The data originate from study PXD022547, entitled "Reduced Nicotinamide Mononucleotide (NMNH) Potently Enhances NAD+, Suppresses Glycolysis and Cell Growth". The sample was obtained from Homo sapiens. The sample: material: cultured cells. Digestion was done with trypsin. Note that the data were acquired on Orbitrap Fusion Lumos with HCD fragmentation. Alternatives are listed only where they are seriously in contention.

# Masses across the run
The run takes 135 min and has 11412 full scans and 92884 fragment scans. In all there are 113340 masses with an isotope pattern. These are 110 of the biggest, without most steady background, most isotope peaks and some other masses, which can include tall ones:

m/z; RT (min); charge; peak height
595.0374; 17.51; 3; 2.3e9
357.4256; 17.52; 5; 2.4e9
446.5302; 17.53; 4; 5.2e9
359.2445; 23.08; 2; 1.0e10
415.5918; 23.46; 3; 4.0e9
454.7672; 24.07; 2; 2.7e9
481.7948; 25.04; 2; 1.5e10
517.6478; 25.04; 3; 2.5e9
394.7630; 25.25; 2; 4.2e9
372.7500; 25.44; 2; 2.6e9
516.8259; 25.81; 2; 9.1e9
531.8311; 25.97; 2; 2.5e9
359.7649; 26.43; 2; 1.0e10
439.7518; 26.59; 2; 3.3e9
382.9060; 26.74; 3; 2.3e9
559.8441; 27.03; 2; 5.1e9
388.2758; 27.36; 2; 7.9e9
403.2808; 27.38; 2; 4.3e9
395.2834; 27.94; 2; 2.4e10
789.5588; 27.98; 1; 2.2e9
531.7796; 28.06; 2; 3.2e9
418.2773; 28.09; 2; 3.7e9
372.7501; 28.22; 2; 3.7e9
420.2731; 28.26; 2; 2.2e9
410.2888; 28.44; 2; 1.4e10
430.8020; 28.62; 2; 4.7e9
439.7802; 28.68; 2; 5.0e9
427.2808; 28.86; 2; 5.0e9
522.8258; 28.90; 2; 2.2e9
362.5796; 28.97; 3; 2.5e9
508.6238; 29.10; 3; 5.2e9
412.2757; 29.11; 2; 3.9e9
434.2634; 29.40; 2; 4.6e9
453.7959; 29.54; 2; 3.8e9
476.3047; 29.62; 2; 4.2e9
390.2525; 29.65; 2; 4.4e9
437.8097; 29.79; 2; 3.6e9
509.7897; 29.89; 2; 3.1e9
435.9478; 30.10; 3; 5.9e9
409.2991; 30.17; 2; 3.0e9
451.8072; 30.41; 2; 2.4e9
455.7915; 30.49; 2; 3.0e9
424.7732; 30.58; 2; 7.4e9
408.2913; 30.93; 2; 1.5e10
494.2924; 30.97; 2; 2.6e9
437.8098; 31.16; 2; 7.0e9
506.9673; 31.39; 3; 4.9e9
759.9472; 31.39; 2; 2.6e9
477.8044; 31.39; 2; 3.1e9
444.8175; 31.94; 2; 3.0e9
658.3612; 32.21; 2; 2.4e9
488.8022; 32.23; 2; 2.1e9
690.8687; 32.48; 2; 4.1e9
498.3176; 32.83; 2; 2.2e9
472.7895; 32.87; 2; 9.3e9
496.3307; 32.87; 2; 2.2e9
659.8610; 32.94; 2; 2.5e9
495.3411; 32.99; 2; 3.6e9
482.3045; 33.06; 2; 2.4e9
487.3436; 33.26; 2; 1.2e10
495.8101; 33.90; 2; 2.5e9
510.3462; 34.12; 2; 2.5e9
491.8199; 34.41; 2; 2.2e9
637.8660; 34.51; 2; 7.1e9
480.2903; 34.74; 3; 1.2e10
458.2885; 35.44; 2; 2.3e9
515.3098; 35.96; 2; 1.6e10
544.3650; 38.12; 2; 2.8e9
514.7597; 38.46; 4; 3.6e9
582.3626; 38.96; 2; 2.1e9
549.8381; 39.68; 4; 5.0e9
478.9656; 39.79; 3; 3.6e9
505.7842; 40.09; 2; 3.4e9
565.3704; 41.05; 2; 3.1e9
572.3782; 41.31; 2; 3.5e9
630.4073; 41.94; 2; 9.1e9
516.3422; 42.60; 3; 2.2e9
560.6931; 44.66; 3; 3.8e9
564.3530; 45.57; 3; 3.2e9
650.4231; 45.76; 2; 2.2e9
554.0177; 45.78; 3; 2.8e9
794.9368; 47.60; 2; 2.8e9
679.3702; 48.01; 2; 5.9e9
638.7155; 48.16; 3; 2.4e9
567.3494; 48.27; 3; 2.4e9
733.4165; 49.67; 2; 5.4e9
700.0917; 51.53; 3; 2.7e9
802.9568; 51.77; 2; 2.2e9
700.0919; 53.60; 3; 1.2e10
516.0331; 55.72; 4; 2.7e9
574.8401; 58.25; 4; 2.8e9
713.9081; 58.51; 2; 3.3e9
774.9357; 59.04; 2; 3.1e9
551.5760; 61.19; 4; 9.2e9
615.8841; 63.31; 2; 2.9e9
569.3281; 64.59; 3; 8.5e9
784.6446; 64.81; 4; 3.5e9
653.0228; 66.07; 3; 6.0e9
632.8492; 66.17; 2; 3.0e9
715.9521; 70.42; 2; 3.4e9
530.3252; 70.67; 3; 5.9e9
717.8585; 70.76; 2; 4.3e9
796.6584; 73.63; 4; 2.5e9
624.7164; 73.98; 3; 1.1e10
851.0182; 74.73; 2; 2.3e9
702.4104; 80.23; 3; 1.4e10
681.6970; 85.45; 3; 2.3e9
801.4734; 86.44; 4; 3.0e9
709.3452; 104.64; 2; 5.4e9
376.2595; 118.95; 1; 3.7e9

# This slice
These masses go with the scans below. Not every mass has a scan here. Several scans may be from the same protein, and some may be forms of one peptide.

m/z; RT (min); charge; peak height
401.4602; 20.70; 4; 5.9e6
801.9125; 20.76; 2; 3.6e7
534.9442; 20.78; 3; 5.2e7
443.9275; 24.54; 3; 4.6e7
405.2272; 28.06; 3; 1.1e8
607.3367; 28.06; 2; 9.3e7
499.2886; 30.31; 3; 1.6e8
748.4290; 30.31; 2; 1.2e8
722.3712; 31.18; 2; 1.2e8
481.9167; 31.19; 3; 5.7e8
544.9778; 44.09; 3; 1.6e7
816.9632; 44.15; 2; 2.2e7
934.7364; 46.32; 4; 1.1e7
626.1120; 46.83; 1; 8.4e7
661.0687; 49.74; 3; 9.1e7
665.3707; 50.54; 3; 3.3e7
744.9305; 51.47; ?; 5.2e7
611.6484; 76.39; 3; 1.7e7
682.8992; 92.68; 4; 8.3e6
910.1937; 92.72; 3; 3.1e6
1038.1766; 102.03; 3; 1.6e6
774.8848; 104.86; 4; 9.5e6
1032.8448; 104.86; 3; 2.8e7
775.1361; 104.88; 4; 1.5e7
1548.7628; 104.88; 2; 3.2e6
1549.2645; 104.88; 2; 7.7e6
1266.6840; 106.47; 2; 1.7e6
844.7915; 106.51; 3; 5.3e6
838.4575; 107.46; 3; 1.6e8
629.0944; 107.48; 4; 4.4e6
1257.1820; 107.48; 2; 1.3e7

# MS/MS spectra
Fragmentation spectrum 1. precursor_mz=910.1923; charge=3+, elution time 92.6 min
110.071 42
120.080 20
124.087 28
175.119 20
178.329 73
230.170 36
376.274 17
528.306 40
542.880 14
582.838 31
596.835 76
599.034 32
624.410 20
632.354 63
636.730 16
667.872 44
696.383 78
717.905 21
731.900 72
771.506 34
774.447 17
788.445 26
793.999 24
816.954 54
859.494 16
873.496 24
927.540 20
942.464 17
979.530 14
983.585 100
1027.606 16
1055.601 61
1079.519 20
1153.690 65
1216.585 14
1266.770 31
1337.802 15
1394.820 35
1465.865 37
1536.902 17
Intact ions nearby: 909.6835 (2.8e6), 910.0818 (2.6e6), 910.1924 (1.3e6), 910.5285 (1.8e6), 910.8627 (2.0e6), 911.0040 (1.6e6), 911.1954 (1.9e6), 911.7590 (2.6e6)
Matched peaks: 175.12 -> y1 +R; 771.51 -> y7; 983.59 -> y9 +PD; 1153.69 -> y11 +GL; 1266.77 -> y12 +L; 1337.80 -> y13 +A; 1394.82 -> y14 +G; 1465.87 -> y15 +A; 1536.90 -> y16 +A; 927.54 -> b6; 1055.60 -> b7 +Q; 528.31 -> b7(2+); 596.84 -> b8(2+) +H; 632.35 -> b9(2+) +A; 667.87 -> b10(2+) +A; 696.38 -> b11(2+) +G; 731.90 -> b12(2+) +A; 788.45 -> b13(2+) +L; 816.95 -> b14(2+) +G; 873.50 -> b15(2+) +L; 979.53 -> b17(2+) +PD; 1027.61 -> a7; 110.07 -> immonium H; 230.17 -> intact tag
Candidate sequences: {"[+229.1629]-RDELLAQHAAGALGLPDLVAVLTR": 0.99}
From: Epiplakin (EPPK1, P58107)

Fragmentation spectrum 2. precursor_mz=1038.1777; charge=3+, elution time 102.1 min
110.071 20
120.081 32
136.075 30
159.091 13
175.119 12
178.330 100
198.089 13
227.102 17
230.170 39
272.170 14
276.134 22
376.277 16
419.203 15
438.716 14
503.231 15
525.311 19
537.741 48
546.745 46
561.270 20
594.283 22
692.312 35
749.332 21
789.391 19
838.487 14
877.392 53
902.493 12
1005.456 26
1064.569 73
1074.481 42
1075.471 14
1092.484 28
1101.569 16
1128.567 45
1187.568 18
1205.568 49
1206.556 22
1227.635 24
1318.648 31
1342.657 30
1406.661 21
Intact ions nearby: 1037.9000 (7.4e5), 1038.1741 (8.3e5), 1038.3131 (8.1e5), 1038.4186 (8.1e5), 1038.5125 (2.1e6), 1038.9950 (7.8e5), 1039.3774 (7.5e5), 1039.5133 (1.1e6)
Matched peaks: 175.12 -> y1 +R; 272.17 -> y2 +P; 419.20 -> y3 +M[+15.9949]; 789.39 -> y7; 1128.57 -> y10 +PEI; 1406.66 -> y12 +DY; 561.27 -> b3 +[+229.1629]-DSE; 692.31 -> b4 +M; 749.33 -> b5 +G; 877.39 -> b6 +Q; 1005.46 -> b7 +Q; 1092.48 -> b8 +S; 1205.57 -> b9 +L; 1318.65 -> b10 +L; 525.31 -> y5-CH4SO; 1064.57 -> y10-CH4SO; 1227.64 -> y11-CH4SO; 1342.66 -> y12-CH4SO; 1074.48 -> b8-H2O; 1187.57 -> b9-H2O; 227.10 -> PE internal; 276.13 -> FQ internal; 120.08 -> immonium F; 136.08 -> immonium Y; 230.17 -> intact tag
Candidate sequences: {"[+229.1629]-DSEMGQQSLLFQIDYPEIAEGIM[+15.9949]PR": 0.99}
From: Splicing factor 3A subunit 2 (SF3A2, Q15428)

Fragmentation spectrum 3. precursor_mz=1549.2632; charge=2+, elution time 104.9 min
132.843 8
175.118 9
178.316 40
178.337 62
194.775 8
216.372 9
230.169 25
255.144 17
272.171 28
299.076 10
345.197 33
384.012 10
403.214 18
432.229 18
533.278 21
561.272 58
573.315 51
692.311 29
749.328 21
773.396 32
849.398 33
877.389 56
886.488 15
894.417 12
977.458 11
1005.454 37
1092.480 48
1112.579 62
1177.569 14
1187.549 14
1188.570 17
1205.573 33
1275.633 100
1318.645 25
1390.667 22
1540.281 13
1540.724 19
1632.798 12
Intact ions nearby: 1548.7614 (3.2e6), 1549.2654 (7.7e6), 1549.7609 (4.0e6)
Matched peaks: 175.12 -> y1 +R; 272.17 -> y2 +P; 403.21 -> y3 +M; 573.32 -> y5 +GI; 773.40 -> y7 +AE; 886.49 -> y8 +I; 1112.58 -> y10 +PE; 1275.63 -> y11 +Y; 1390.67 -> y12 +D; 345.20 -> b1 +[+229.1629]-D; 432.23 -> b2 +S; 561.27 -> b3 +E; 692.31 -> b4 +M; 749.33 -> b5 +G; 877.39 -> b6 +Q; 1005.45 -> b7 +Q; 1092.48 -> b8 +S; 1205.57 -> b9 +L; 1318.65 -> b10 +L; 255.14 -> y2-NH3; 1187.55 -> b9-H2O; 533.28 -> a3; 849.40 -> a6; 977.46 -> a7; 1177.57 -> a9; 230.17 -> intact tag
Candidate sequences: {"[+229.1629]-DSEMGQQSLLFQIDYPEIAEGIMPR isolated at M+1": 0.98}
From: Splicing factor 3A subunit 2 (SF3A2, Q15428)

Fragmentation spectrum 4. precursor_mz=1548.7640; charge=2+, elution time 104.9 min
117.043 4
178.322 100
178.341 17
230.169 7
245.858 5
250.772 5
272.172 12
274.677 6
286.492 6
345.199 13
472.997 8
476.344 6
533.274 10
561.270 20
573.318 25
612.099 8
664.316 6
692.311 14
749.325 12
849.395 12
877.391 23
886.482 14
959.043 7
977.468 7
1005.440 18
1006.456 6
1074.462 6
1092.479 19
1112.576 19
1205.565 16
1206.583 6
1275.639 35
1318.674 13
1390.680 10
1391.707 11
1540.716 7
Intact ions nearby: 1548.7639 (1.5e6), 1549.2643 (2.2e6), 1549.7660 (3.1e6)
Compared with scan 2, this peptide measures about 16.00 Da lighter. Shared peaks include scan 2's b3, b4, b5, b6, b7, b8, b9 and y2. Moved by the same mass: that scan's y10 to 1112.58, y12 to 1390.68.
Matched peaks: 272.17 -> y2 +PR; 573.32 -> y5 +GIM; 886.48 -> y8 +IAE; 1112.58 -> y10 +PE; 1275.64 -> y11 +Y; 1390.68 -> y12 +D; 345.20 -> b1 +[+229.1629]-D; 561.27 -> b3 +SE; 692.31 -> b4 +M; 749.33 -> b5 +G; 877.39 -> b6 +Q; 1005.44 -> b7 +Q; 1092.48 -> b8 +S; 1205.57 -> b9 +L; 1074.46 -> b8-H2O; 533.27 -> a3; 664.32 -> a4; 849.40 -> a6; 230.17 -> intact tag
Candidate sequences: {"[+229.1629]-DSEMGQQSLLFQIDYPEIAEGIMPR": 0.99}
From: Splicing factor 3A subunit 2 (SF3A2, Q15428)

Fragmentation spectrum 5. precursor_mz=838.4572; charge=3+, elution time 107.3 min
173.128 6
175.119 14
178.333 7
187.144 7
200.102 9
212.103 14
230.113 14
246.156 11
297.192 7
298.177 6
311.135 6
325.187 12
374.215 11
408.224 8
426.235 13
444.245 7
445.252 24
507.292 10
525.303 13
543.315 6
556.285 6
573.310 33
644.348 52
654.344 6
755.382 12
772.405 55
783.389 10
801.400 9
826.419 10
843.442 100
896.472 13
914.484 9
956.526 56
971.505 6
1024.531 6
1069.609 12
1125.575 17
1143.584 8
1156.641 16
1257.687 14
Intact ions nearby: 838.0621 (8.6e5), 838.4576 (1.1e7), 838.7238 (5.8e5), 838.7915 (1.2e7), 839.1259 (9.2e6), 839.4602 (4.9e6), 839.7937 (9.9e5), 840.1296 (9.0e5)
Matched peaks: 175.12 -> y1 +R; 246.16 -> y2 +A; 374.22 -> y3 +Q; 445.25 -> y4 +A; 573.31 -> y5 +Q; 644.35 -> y6 +A; 772.41 -> y7 +Q; 843.44 -> y8 +A; 956.53 -> y9 +L; 1069.61 -> y10 +L; 1156.64 -> y11 +S; 1257.69 -> y12 +T; 230.11 -> b3 +AGT; 444.25 -> b5 +LT; 543.32 -> b6 +V; 801.40 -> b8 +EE; 914.48 -> b9 +L; 971.51 -> b10 +G; 1143.58 -> b12 +AT; 556.29 -> y5-NH3; 755.38 -> y7-NH3; 826.42 -> y8-NH3; 212.10 -> b3-H2O; 325.19 -> b4-H2O; 426.24 -> b5-H2O; 525.30 -> b6-H2O; 654.34 -> b7-H2O; 783.39 -> b8-H2O; 896.47 -> b9-H2O; 1024.53 -> b11-H2O; 1125.58 -> b12-H2O; 200.10 -> AQ internal
Candidate sequences: {"AGTLTVEELGATLTSLLAQAQAQAR": 0.99}
From: Epiplakin (EPPK1, P58107)

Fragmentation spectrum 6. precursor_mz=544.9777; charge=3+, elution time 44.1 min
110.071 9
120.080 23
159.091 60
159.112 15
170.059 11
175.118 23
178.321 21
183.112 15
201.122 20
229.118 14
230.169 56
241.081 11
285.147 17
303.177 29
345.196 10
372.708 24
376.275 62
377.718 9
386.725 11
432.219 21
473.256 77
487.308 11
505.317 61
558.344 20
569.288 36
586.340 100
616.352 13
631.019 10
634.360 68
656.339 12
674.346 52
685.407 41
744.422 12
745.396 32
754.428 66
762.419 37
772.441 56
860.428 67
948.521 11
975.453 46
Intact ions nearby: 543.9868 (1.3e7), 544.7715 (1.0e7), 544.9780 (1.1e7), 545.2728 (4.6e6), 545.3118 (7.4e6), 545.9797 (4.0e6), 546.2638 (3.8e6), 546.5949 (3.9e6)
Matched peaks: 376.28 -> y1 +K[+229.1629]; 505.32 -> y2 +E; 634.36 -> y3 +E; 762.42 -> y4 +Q; 948.52 -> y6 +SV; 345.20 -> b1 +[+229.1629]-D; 473.26 -> b2 +Q; 586.34 -> b3 +I; 685.41 -> b4 +V; 772.44 -> b5 +S; 487.31 -> y2-H2O; 616.35 -> y3-H2O; 745.40 -> y4-NH3; 372.71 -> y4-H2O(2+); 754.43 -> b5-H2O; 558.34 -> a3; 230.17 -> intact tag
Candidate sequences: {"[+229.1629]-DQIVSVQEEK[+229.1629]": 0.99}
From: Shootin-1 (SHTN1, A0MZ66)

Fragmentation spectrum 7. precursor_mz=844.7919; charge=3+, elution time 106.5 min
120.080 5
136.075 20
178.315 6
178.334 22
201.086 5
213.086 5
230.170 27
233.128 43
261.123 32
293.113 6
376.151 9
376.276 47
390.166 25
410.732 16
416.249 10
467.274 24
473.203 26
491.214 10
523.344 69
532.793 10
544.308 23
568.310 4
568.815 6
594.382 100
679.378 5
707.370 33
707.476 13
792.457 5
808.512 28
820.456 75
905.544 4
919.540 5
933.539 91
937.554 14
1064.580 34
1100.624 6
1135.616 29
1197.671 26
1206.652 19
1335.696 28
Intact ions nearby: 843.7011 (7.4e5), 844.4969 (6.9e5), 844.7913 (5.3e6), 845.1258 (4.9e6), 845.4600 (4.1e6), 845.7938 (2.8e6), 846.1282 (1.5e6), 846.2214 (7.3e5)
Matched peaks: 376.28 -> y1 +K[+229.1629]; 523.34 -> y2 +F; 594.38 -> y3 +A; 808.51 -> y5 +TI; 937.55 -> y6 +E; 1100.62 -> y7 +Y; 1197.67 -> y8 +P; 416.25 -> b1 +[+229.1629]-W; 544.31 -> b2 +Q; 707.37 -> b3 +Y; 820.46 -> b4 +L; 933.54 -> b5 +L; 1064.58 -> b6 +M; 1135.62 -> b7 +A; 1206.65 -> b8 +A; 1335.70 -> b9 +E; 919.54 -> y6-H2O; 679.38 -> a3; 792.46 -> a4; 905.54 -> a5; 201.09 -> AE internal; 233.13 -> PY-CO internal; 261.12 -> PY internal; 293.11 -> YE internal; 390.17 -> EPY internal; 491.21 -> PYET internal; 120.08 -> immonium F; 136.08 -> immonium Y; 230.17 -> intact tag
Candidate sequences: {"[+229.1629]-WQYLLMAAEPYETIAFK[+229.1629]": 0.99}
From: Splicing factor 3A subunit 2 (SF3A2, Q15428)

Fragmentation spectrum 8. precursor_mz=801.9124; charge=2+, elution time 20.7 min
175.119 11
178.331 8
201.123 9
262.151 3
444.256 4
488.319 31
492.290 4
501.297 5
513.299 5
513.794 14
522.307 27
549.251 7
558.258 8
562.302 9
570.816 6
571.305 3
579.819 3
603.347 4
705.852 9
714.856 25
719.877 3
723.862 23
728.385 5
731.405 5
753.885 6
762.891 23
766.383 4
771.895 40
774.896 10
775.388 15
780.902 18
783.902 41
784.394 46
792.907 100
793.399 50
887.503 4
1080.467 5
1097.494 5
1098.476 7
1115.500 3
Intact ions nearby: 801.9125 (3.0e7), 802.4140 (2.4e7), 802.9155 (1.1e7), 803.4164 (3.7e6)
Matched peaks: 175.12 -> y1 +R; 262.15 -> y2 +S; 488.32 -> y4 +LL; 603.35 -> y5 +D; 731.41 -> y6 +Q; 887.50 -> y7 +R; 444.26 -> y7(2+); 522.31 -> y8(2+) +R; 579.82 -> y9(2+) +D; 1115.50 -> b9; 558.26 -> b9(2+); 714.86 -> b12(2+) +LLS; 513.30 -> y8-H2O(2+); 513.79 -> y8-NH3(2+); 570.82 -> y9-H2O(2+); 571.31 -> y9-NH3(2+); 728.39 -> y12-H2O(2+); 1097.49 -> b9-H2O; 1098.48 -> b9-NH3; 549.25 -> b9-H2O(2+); 705.85 -> b12-H2O(2+); 201.12 -> a2; 792.91 -> parent-H2O(2+); 793.40 -> parent-NH3(2+)
Candidate sequences: {"EVSEDRRQDLLSR": 0.99}
From: Epiplakin (EPPK1, P58107)

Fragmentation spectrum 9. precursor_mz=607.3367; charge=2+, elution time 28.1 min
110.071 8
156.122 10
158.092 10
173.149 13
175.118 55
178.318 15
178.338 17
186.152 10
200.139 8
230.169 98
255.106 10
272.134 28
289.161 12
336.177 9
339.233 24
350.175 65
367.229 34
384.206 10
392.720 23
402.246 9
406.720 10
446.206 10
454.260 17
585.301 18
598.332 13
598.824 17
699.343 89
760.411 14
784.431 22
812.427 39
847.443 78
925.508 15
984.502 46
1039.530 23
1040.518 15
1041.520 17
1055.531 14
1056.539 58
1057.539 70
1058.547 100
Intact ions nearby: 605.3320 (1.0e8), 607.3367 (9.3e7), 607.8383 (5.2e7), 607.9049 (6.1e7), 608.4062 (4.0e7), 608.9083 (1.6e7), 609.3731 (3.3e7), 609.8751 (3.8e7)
Matched peaks: 175.12 -> y1 +R; 289.16 -> y2 +N; 402.25 -> y3 +L; 760.41 -> y6 +MNI; 847.44 -> y7 +S; 367.23 -> b1 +[+229.1629]-H; 454.26 -> b2 +S; 585.30 -> b3 +M; 699.34 -> b4 +N; 350.18 -> b4(2+); 812.43 -> b5 +I; 406.72 -> b5(2+); 925.51 -> b6 +L; 158.09 -> y1-NH3; 272.13 -> y2-NH3; 339.23 -> a1; 784.43 -> a5; 598.33 -> parent-H2O(2+); 598.82 -> parent-NH3(2+); 446.21 -> SMNI internal; 110.07 -> immonium H; 230.17 -> intact tag
Candidate sequences: {"[+229.1629]-HSMNILNR": 0.99}
From: ATP-dependent RNA helicase DDX19A (DDX19A, Q9NUU7) (or a close relative)

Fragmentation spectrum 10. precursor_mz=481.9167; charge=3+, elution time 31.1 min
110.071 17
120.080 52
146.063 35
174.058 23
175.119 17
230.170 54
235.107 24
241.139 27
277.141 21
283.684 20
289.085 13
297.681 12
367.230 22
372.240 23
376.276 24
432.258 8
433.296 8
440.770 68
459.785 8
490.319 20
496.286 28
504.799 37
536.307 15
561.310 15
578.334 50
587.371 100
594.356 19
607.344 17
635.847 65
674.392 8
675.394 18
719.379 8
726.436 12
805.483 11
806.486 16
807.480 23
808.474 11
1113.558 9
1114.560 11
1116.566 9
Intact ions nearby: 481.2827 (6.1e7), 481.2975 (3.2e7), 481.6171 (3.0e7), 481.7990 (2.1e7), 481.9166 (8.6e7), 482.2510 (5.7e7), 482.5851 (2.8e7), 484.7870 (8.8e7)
Matched peaks: 376.28 -> y1 +K[+229.1629]; 433.30 -> y2 +G; 490.32 -> y3 +G; 587.37 -> y4 +P; 372.24 -> y5(2+) +R; 440.77 -> y6(2+) +H; 504.80 -> y7(2+) +Q; 578.33 -> y8(2+) +F; 635.85 -> y9(2+) +D; 174.06 -> b1 +[+42.0106]-M; 289.09 -> b2 +D; 432.26 -> y6-NH3(2+); 496.29 -> y7-NH3(2+); 146.06 -> a1; 110.07 -> immonium H; 120.08 -> immonium F; 230.17 -> intact tag
Candidate sequences: {"[+42.0106]-MDFQHRPGGK[+229.1629]": 0.99}
From: Splicing factor 3A subunit 2 (SF3A2, Q15428)

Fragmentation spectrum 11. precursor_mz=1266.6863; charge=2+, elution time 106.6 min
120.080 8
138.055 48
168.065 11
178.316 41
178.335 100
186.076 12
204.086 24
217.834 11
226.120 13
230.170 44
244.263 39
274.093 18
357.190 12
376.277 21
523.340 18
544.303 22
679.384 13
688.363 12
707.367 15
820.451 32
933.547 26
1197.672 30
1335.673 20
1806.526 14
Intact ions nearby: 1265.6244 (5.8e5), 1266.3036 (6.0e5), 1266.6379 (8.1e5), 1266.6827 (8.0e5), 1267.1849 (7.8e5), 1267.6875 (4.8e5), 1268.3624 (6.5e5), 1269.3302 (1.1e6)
The same neutral mass as scan 7, in a different charge state and at about the same time. Shared peaks include scan 7's b2, b3, b4, b5, b9, y1, y2 and y8.
Matched peaks: 376.28 -> y1 +K[+229.1629]; 523.34 -> y2 +F; 1197.67 -> y8; 544.30 -> b2 +[+229.1629]-WQ; 707.37 -> b3 +Y; 820.45 -> b4 +L; 933.55 -> b5 +L; 1335.67 -> b9; 679.38 -> a3; 120.08 -> immonium F; 230.17 -> intact tag
Candidate sequences: {"[+229.1629]-WQYLLMAAEPYETIAFK[+229.1629]": 0.90}
From: Splicing factor 3A subunit 2 (SF3A2, Q15428)

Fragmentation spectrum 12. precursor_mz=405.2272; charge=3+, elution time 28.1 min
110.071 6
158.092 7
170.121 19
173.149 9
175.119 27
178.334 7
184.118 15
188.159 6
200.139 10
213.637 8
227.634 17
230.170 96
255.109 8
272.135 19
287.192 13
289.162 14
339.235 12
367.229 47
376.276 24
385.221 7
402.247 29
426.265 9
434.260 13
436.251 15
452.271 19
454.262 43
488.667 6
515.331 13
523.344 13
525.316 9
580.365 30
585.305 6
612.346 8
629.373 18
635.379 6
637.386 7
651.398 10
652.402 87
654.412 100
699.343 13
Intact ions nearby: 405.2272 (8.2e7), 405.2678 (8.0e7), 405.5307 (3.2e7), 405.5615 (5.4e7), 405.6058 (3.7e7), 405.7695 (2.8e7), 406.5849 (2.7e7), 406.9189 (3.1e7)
Same neutral mass as scan 9, at another charge and at about the same time. Recurring here: that scan's b1, b2, b3, b4, y1, y2 and y3.
Matched peaks: 175.12 -> y1 +R; 289.16 -> y2 +N; 402.25 -> y3 +L; 515.33 -> y4 +I; 629.37 -> y5 +N; 367.23 -> b1 +[+229.1629]-H; 184.12 -> b1(2+); 454.26 -> b2 +S; 227.63 -> b2(2+); 585.31 -> b3 +M; 699.34 -> b4 +N; 158.09 -> y1-NH3; 272.14 -> y2-NH3; 385.22 -> y3-NH3; 612.35 -> y5-NH3; 436.25 -> b2-H2O; 339.24 -> a1; 426.27 -> a2; 110.07 -> immonium H; 230.17 -> intact tag
Candidate sequences: {"[+229.1629]-HSMNILNR": 0.99}
From: ATP-dependent RNA helicase DDX19A (DDX19A, Q9NUU7) (or a close relative)

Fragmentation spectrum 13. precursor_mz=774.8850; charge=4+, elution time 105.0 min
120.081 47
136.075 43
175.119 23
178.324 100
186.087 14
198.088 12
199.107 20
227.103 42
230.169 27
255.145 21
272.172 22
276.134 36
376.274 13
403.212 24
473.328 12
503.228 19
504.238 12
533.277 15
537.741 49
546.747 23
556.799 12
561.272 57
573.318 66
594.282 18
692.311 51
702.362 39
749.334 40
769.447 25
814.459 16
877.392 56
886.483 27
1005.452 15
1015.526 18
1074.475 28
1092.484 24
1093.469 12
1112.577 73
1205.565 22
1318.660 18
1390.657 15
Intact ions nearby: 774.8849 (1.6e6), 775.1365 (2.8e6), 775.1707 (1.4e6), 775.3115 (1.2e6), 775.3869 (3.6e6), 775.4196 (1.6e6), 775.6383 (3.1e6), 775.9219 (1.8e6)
Same neutral mass as scan 4, at another charge and at about the same time. Shared peaks include scan 4's b7, b8, b9, y2, y5, y8, y10 and y12.
Matched peaks: 175.12 -> y1 +R; 272.17 -> y2 +P; 403.21 -> y3 +M; 573.32 -> y5 +GI; 702.36 -> y6 +E; 886.48 -> y8 +IA; 1015.53 -> y9 +E; 1112.58 -> y10 +P; 1390.66 -> y12 +DY; 561.27 -> b3 +[+229.1629]-DSE; 692.31 -> b4 +M; 749.33 -> b5 +G; 877.39 -> b6 +Q; 1005.45 -> b7 +Q; 1092.48 -> b8 +S; 1205.57 -> b9 +L; 1318.66 -> b10 +L; 255.15 -> y2-NH3; 1074.48 -> b8-H2O; 533.28 -> a3; 186.09 -> GQ internal; 199.11 -> PE-CO internal; 227.10 -> PE internal; 276.13 -> FQ internal; 120.08 -> immonium F; 136.08 -> immonium Y; 230.17 -> intact tag
Candidate sequences: {"[+229.1629]-DSEMGQQSLLFQIDYPEIAEGIMPR": 0.99}
From: Splicing factor 3A subunit 2 (SF3A2, Q15428)

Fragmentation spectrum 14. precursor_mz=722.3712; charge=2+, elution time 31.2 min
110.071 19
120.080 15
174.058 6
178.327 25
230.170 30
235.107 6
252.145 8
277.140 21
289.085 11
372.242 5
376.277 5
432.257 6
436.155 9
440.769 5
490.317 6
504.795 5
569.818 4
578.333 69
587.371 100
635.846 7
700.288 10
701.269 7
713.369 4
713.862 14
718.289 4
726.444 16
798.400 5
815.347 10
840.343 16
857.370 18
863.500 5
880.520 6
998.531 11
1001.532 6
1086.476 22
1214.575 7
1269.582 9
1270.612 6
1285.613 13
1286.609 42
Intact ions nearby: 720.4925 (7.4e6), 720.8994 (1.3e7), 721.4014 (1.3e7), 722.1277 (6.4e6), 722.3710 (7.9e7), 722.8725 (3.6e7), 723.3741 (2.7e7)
Same neutral mass as scan 10, in a different charge state and at about the same time. The peaks in common include that scan's y1, y3, y4, y5(2+), y6(2+), y7(2+), y8(2+) and y9(2+).
Matched peaks: 376.28 -> y1 +K[+229.1629]; 490.32 -> y3 +GG; 587.37 -> y4 +P; 372.24 -> y5(2+) +R; 880.52 -> y6 +H; 440.77 -> y6(2+); 504.80 -> y7(2+) +Q; 578.33 -> y8(2+) +F; 635.85 -> y9(2+) +D; 174.06 -> b1 +[+42.0106]-M; 289.09 -> b2 +D; 436.16 -> b3 +F; 701.27 -> b5 +QH; 857.37 -> b6 +R; 726.44 -> y5-NH3; 863.50 -> y6-NH3; 432.26 -> y6-NH3(2+); 569.82 -> y8-NH3(2+); 840.34 -> b6-NH3; 713.37 -> parent-H2O(2+); 713.86 -> parent-NH3(2+); 110.07 -> immonium H; 120.08 -> immonium F; 230.17 -> intact tag
Candidate sequences: {"[+42.0106]-MDFQHRPGGK[+229.1629]": 0.99}
From: Splicing factor 3A subunit 2 (SF3A2, Q15428)

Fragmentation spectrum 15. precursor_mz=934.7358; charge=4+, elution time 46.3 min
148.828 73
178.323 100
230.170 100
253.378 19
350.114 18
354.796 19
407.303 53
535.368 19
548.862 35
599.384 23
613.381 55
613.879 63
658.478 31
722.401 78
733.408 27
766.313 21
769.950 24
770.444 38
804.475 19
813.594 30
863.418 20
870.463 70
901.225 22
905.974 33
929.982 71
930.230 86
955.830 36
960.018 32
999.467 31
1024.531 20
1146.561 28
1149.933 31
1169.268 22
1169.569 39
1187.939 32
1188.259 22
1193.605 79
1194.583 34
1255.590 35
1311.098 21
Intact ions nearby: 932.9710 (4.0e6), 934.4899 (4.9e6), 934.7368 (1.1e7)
Matched peaks: 733.41 -> y4; 870.46 -> y5 +H; 722.40 -> y8(2+) +TK[+229.1629]D; 813.59 -> b3 +[+229.1629]-LLK[+229.1629]; 407.30 -> b3(2+); 548.86 -> b6(2+) +PGE; 613.38 -> b7(2+) +E; 769.95 -> b10(2+) +PSE; 1311.10 -> y18-NH3(2+); 929.98 -> parent-NH3(4+); 230.17 -> intact tag; 613.88 -> b7(2+) iso1; 770.44 -> b10(2+) iso1; 930.23 -> parent-NH3(4+) iso1
Candidate sequences: {"[+229.1629]-LLK[+229.1629]PGEEPSEYTDEEDTK[+229.1629]DHNK[+229.1629]QD isolated at M+2": 0.90}
From: Membrane-associated progesterone receptor component 2 (PGRMC2, O15173)

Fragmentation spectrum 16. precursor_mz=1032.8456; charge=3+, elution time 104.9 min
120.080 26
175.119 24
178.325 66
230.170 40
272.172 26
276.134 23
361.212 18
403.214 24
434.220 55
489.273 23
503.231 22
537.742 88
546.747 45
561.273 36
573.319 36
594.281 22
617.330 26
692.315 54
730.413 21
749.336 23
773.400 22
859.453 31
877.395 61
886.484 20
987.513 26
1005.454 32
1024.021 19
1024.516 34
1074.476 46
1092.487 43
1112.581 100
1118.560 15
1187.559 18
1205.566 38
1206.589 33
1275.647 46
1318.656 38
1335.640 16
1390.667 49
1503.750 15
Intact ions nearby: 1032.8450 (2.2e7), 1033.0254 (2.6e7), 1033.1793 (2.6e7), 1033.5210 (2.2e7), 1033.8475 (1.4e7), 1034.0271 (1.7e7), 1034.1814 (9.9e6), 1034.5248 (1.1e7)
The same neutral mass as scan 4, in a different charge state and at about the same time. Recurring here: scan 4's b8, b9, y2, y5, y8, y10, y11 and y12.
Matched peaks: 175.12 -> y1 +R; 272.17 -> y2 +P; 403.21 -> y3 +M; 573.32 -> y5 +GI; 773.40 -> y7 +AE; 886.48 -> y8 +I; 1112.58 -> y10 +PE; 1275.65 -> y11 +Y; 1390.67 -> y12 +D; 1503.75 -> y13 +I; 561.27 -> b3 +[+229.1629]-DSE; 692.32 -> b4 +M; 749.34 -> b5 +G; 877.40 -> b6 +Q; 1005.45 -> b7 +Q; 1092.49 -> b8 +S; 1205.57 -> b9 +L; 1318.66 -> b10 +L; 1074.48 -> b8-H2O; 1187.56 -> b9-H2O; 276.13 -> FQ internal; 120.08 -> immonium F; 230.17 -> intact tag
Candidate sequences: {"[+229.1629]-DSEMGQQSLLFQIDYPEIAEGIMPR": 0.99}
From: Splicing factor 3A subunit 2 (SF3A2, Q15428)

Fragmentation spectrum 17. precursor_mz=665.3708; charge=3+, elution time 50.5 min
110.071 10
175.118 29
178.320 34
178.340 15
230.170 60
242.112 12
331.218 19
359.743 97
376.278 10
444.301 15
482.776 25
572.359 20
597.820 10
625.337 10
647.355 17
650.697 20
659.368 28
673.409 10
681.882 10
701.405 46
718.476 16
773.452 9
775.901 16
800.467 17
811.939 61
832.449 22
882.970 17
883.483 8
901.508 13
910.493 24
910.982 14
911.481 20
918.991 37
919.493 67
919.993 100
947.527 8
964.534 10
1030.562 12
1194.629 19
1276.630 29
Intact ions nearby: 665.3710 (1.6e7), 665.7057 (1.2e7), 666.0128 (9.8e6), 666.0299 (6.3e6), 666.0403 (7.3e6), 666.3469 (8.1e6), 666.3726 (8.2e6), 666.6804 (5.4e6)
Matched peaks: 175.12 -> y1 +R; 718.48 -> y4 +SVK[+229.1629]; 359.74 -> y4(2+); 964.53 -> y6 +MD; 482.78 -> y6(2+); 1194.63 -> y8 +TE; 597.82 -> y8(2+); 647.36 -> y9(2+) +V; 775.90 -> y11(2+) +QE; 832.45 -> y12(2+) +L; 331.22 -> b1 +[+229.1629]-T; 444.30 -> b2 +L; 572.36 -> b3 +Q; 701.41 -> b4 +E; 800.47 -> b5 +V; 901.51 -> b6 +T; 1030.56 -> b7 +E; 1276.63 -> b9 +MD; 910.49 -> b12(2+) +SVK[+229.1629]; 947.53 -> y6-NH3; 673.41 -> a4; 659.37 -> parent-H2O(3+); 230.17 -> intact tag
Candidate sequences: {"[+229.1629]-TLQEVTEMDSVK[+229.1629]R": 0.99}
From: Epiplakin (EPPK1, P58107)

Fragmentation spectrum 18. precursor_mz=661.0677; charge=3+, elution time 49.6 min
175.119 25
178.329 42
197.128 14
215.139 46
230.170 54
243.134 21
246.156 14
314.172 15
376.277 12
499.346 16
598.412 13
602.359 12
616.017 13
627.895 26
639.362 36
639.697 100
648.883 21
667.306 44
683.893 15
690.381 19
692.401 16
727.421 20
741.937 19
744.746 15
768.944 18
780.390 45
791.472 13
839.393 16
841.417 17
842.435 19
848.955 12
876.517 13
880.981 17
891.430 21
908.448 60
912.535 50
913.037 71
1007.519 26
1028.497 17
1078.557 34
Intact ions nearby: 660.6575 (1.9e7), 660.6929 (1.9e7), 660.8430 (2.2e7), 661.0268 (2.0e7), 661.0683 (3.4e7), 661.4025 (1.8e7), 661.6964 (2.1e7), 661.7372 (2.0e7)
Matched peaks: 376.28 -> y1 +K[+229.1629]; 727.42 -> y4 +YST; 648.88 -> y7(2+) +PK[+229.1629]D; 692.40 -> y8(2+) +S; 741.94 -> y9(2+) +V; 791.47 -> y10(2+) +V; 499.35 -> b3 +[+229.1629]-GLV; 598.41 -> b4 +V; 627.90 -> b8(2+); 683.89 -> y8-NH3(2+); 230.17 -> intact tag
Candidate sequences: {"[+229.1629]-GLVVSPK[+229.1629]DYSTK[+229.1629]": 0.99}
From: Thioredoxin-like protein 4A (TXNL4A, P83876)

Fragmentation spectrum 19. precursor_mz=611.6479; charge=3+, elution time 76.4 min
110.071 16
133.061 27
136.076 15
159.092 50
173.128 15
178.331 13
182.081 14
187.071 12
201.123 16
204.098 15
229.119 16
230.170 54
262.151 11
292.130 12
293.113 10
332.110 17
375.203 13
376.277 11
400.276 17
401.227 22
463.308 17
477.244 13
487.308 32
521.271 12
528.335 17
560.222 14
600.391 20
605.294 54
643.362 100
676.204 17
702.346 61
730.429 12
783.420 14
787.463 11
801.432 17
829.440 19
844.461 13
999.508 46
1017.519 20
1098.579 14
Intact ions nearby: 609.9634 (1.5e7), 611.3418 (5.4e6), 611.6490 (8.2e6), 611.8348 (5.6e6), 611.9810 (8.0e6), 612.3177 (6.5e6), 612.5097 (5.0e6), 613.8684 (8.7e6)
Matched peaks: 133.06 -> y1 +N; 204.10 -> y2 +A; 229.12 -> b2 +LD; 560.22 -> b5 +TDD; 187.07 -> y2-NH3; 201.12 -> a2; 230.17 -> intact tag
Candidate sequences: {"LDTDDLDEIEK[+229.1629]IAN": 0.75}
From: ATP-dependent RNA helicase DDX19A (DDX19A, Q9NUU7) (or a close relative), if the peptide is right

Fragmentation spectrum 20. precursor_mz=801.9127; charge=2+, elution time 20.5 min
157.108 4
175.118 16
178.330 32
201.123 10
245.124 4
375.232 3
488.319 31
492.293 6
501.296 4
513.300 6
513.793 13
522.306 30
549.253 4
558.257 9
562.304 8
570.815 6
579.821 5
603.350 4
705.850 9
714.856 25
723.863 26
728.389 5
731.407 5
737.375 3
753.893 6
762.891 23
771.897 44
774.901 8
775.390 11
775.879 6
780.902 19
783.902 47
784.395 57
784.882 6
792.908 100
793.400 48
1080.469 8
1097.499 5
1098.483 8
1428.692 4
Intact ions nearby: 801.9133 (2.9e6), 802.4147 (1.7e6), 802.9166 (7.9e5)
Same precursor as scan 8 and at about the same time. The peaks in common include scan 8's b9(2+), b12(2+), y1, y4, y5, y6, y8(2+) and y9(2+).
Matched peaks: 175.12 -> y1 +R; 375.23 -> y3 +LS; 488.32 -> y4 +L; 603.35 -> y5 +D; 731.41 -> y6 +Q; 522.31 -> y8(2+) +RR; 579.82 -> y9(2+) +D; 558.26 -> b9(2+); 1428.69 -> b12 +LLS; 714.86 -> b12(2+); 157.11 -> y1-H2O; 245.12 -> y2-NH3; 513.30 -> y8-H2O(2+); 513.79 -> y8-NH3(2+); 570.82 -> y9-H2O(2+); 728.39 -> y12-H2O(2+); 1097.50 -> b9-H2O; 1098.48 -> b9-NH3; 549.25 -> b9-H2O(2+); 705.85 -> b12-H2O(2+); 201.12 -> a2; 792.91 -> parent-H2O(2+); 793.40 -> parent-NH3(2+)
Candidate sequences: {"EVSEDRRQDLLSR": 0.99}
From: Epiplakin (EPPK1, P58107)

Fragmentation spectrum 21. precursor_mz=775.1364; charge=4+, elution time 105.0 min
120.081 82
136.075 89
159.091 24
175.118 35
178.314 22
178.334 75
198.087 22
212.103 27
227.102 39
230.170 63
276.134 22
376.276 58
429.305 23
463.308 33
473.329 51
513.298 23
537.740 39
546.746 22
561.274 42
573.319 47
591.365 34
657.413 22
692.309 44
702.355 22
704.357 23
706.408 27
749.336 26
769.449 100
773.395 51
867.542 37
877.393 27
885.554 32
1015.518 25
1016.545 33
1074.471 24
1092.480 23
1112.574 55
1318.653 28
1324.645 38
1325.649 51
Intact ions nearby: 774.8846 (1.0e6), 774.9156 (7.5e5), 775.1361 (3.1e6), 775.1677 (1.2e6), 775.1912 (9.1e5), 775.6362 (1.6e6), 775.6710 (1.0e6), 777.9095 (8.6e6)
Matched peaks: 175.12 -> y1 +R; 573.32 -> y5; 702.36 -> y6 +E; 773.40 -> y7 +A; 1015.52 -> y9 +EI; 1112.57 -> y10 +P; 561.27 -> b3 +[+229.1629]-DSE; 692.31 -> b4 +M; 749.34 -> b5 +G; 877.39 -> b6 +Q; 1092.48 -> b8 +QS; 1318.65 -> b10 +LL; 1324.65 -> y23-NH3(2+); 1074.47 -> b8-H2O; 227.10 -> PE internal; 276.13 -> FQ internal; 120.08 -> immonium F; 136.08 -> immonium Y; 230.17 -> intact tag
Candidate sequences: {"[+229.1629]-DSEMGQQSLLFQIDYPEIAEGIMPR isolated at M+1": 0.99}
From: Splicing factor 3A subunit 2 (SF3A2, Q15428)

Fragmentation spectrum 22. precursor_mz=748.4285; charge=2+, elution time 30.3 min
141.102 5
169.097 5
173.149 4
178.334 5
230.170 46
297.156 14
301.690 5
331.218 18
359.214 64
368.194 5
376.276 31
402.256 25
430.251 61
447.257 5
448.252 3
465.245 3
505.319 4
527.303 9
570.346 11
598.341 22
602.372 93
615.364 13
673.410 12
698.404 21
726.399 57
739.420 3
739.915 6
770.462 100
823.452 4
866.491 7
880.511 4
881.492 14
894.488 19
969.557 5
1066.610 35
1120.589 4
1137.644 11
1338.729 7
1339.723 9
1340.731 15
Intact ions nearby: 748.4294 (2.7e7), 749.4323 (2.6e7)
Matched peaks: 376.28 -> y1 +K[+229.1629]; 505.32 -> y2 +E; 602.37 -> y3 +P; 673.41 -> y4 +A; 770.46 -> y5 +P; 969.56 -> y7 +AQ; 1066.61 -> y8 +P; 1137.64 -> y9 +A; 359.21 -> b1 +[+229.1629]-E; 430.25 -> b2 +A; 527.30 -> b3 +P; 598.34 -> b4 +A; 726.40 -> b5 +Q; 823.45 -> b6 +P; 894.49 -> b7 +A; 1120.59 -> b9 +PE; 880.51 -> y6-H2O; 881.49 -> y6-NH3; 331.22 -> a1; 402.26 -> a2; 570.35 -> a4; 698.40 -> a5; 866.49 -> a7; 739.42 -> parent-H2O(2+); 739.92 -> parent-NH3(2+); 141.10 -> AP-CO internal; 169.10 -> AP internal; 297.16 -> PAQ internal; 368.19 -> APAQ internal; 465.25 -> PAQPA internal; 230.17 -> intact tag
Candidate sequences: {"[+229.1629]-EAPAQPAPEK[+229.1629]": 0.99}
From: Splicing factor 3A subunit 2 (SF3A2, Q15428)

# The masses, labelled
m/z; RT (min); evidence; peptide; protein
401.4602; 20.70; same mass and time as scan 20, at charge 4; EVSEDRRQDLLSR; EPPK1
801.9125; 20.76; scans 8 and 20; EVSEDRRQDLLSR; EPPK1
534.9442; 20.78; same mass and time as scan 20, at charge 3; EVSEDRRQDLLSR; EPPK1
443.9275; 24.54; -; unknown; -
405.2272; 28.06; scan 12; [+229.1629]-HSMNILNR; DDX19A (or a close relative)
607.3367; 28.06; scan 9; [+229.1629]-HSMNILNR; DDX19A (or a close relative)
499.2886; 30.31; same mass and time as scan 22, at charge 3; [+229.1629]-EAPAQPAPEK[+229.1629]; SF3A2
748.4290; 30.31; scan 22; [+229.1629]-EAPAQPAPEK[+229.1629]; SF3A2
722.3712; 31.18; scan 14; [+42.0106]-MDFQHRPGGK[+229.1629]; SF3A2
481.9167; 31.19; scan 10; [+42.0106]-MDFQHRPGGK[+229.1629]; SF3A2
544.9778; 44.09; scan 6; [+229.1629]-DQIVSVQEEK[+229.1629]; SHTN1
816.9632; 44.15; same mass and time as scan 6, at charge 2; [+229.1629]-DQIVSVQEEK[+229.1629]; SHTN1
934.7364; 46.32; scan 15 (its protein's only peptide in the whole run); [+229.1629]-LLK[+229.1629]PGEEPSEYTDEEDTK[+229.1629]DHNK[+229.1629]QD isolated at M+2; PGRMC2 (rests on one peptide)
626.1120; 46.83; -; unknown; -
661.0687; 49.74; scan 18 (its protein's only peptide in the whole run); [+229.1629]-GLVVSPK[+229.1629]DYSTK[+229.1629]; TXNL4A (rests on one peptide)
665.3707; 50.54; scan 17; [+229.1629]-TLQEVTEMDSVK[+229.1629]R; EPPK1
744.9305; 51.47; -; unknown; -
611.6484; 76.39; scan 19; LDTDDLDEIEK[+229.1629]IAN (uncertain); DDX19A (or a close relative), if the peptide is right
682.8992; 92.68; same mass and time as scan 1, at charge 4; [+229.1629]-RDELLAQHAAGALGLPDLVAVLTR; EPPK1
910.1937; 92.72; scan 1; [+229.1629]-RDELLAQHAAGALGLPDLVAVLTR; EPPK1
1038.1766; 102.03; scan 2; [+229.1629]-DSEMGQQSLLFQIDYPEIAEGIM[+15.9949]PR; SF3A2
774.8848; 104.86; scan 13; [+229.1629]-DSEMGQQSLLFQIDYPEIAEGIMPR; SF3A2
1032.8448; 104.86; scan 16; [+229.1629]-DSEMGQQSLLFQIDYPEIAEGIMPR; SF3A2
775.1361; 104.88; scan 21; [+229.1629]-DSEMGQQSLLFQIDYPEIAEGIMPR isolated at M+1; SF3A2
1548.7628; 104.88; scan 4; [+229.1629]-DSEMGQQSLLFQIDYPEIAEGIMPR; SF3A2
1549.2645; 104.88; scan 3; [+229.1629]-DSEMGQQSLLFQIDYPEIAEGIMPR isolated at M+1; SF3A2
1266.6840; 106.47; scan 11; [+229.1629]-WQYLLMAAEPYETIAFK[+229.1629]; SF3A2
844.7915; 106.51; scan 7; [+229.1629]-WQYLLMAAEPYETIAFK[+229.1629]; SF3A2
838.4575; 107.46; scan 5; AGTLTVEELGATLTSLLAQAQAQAR; EPPK1
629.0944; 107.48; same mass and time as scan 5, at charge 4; AGTLTVEELGATLTSLLAQAQAQAR; EPPK1
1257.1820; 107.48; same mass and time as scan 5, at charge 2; AGTLTVEELGATLTSLLAQAQAQAR; EPPK1

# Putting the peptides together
- Scans 1, 5, 8, 17 and 20: 4 peptides of Epiplakin (EPPK1, P58107). These scans cover residues 2462-2474, 2477-2501, 2673-2696 and 2742-2754 of its 5088 residues.
- Scans 2, 3, 4, 7, 10, 11, 13, 14, 16, 21 and 22: 4 peptides of Splicing factor 3A subunit 2 (SF3A2, Q15428). These scans cover residues 1-10, 92-101, 124-148 and 166-182 of its 464 residues.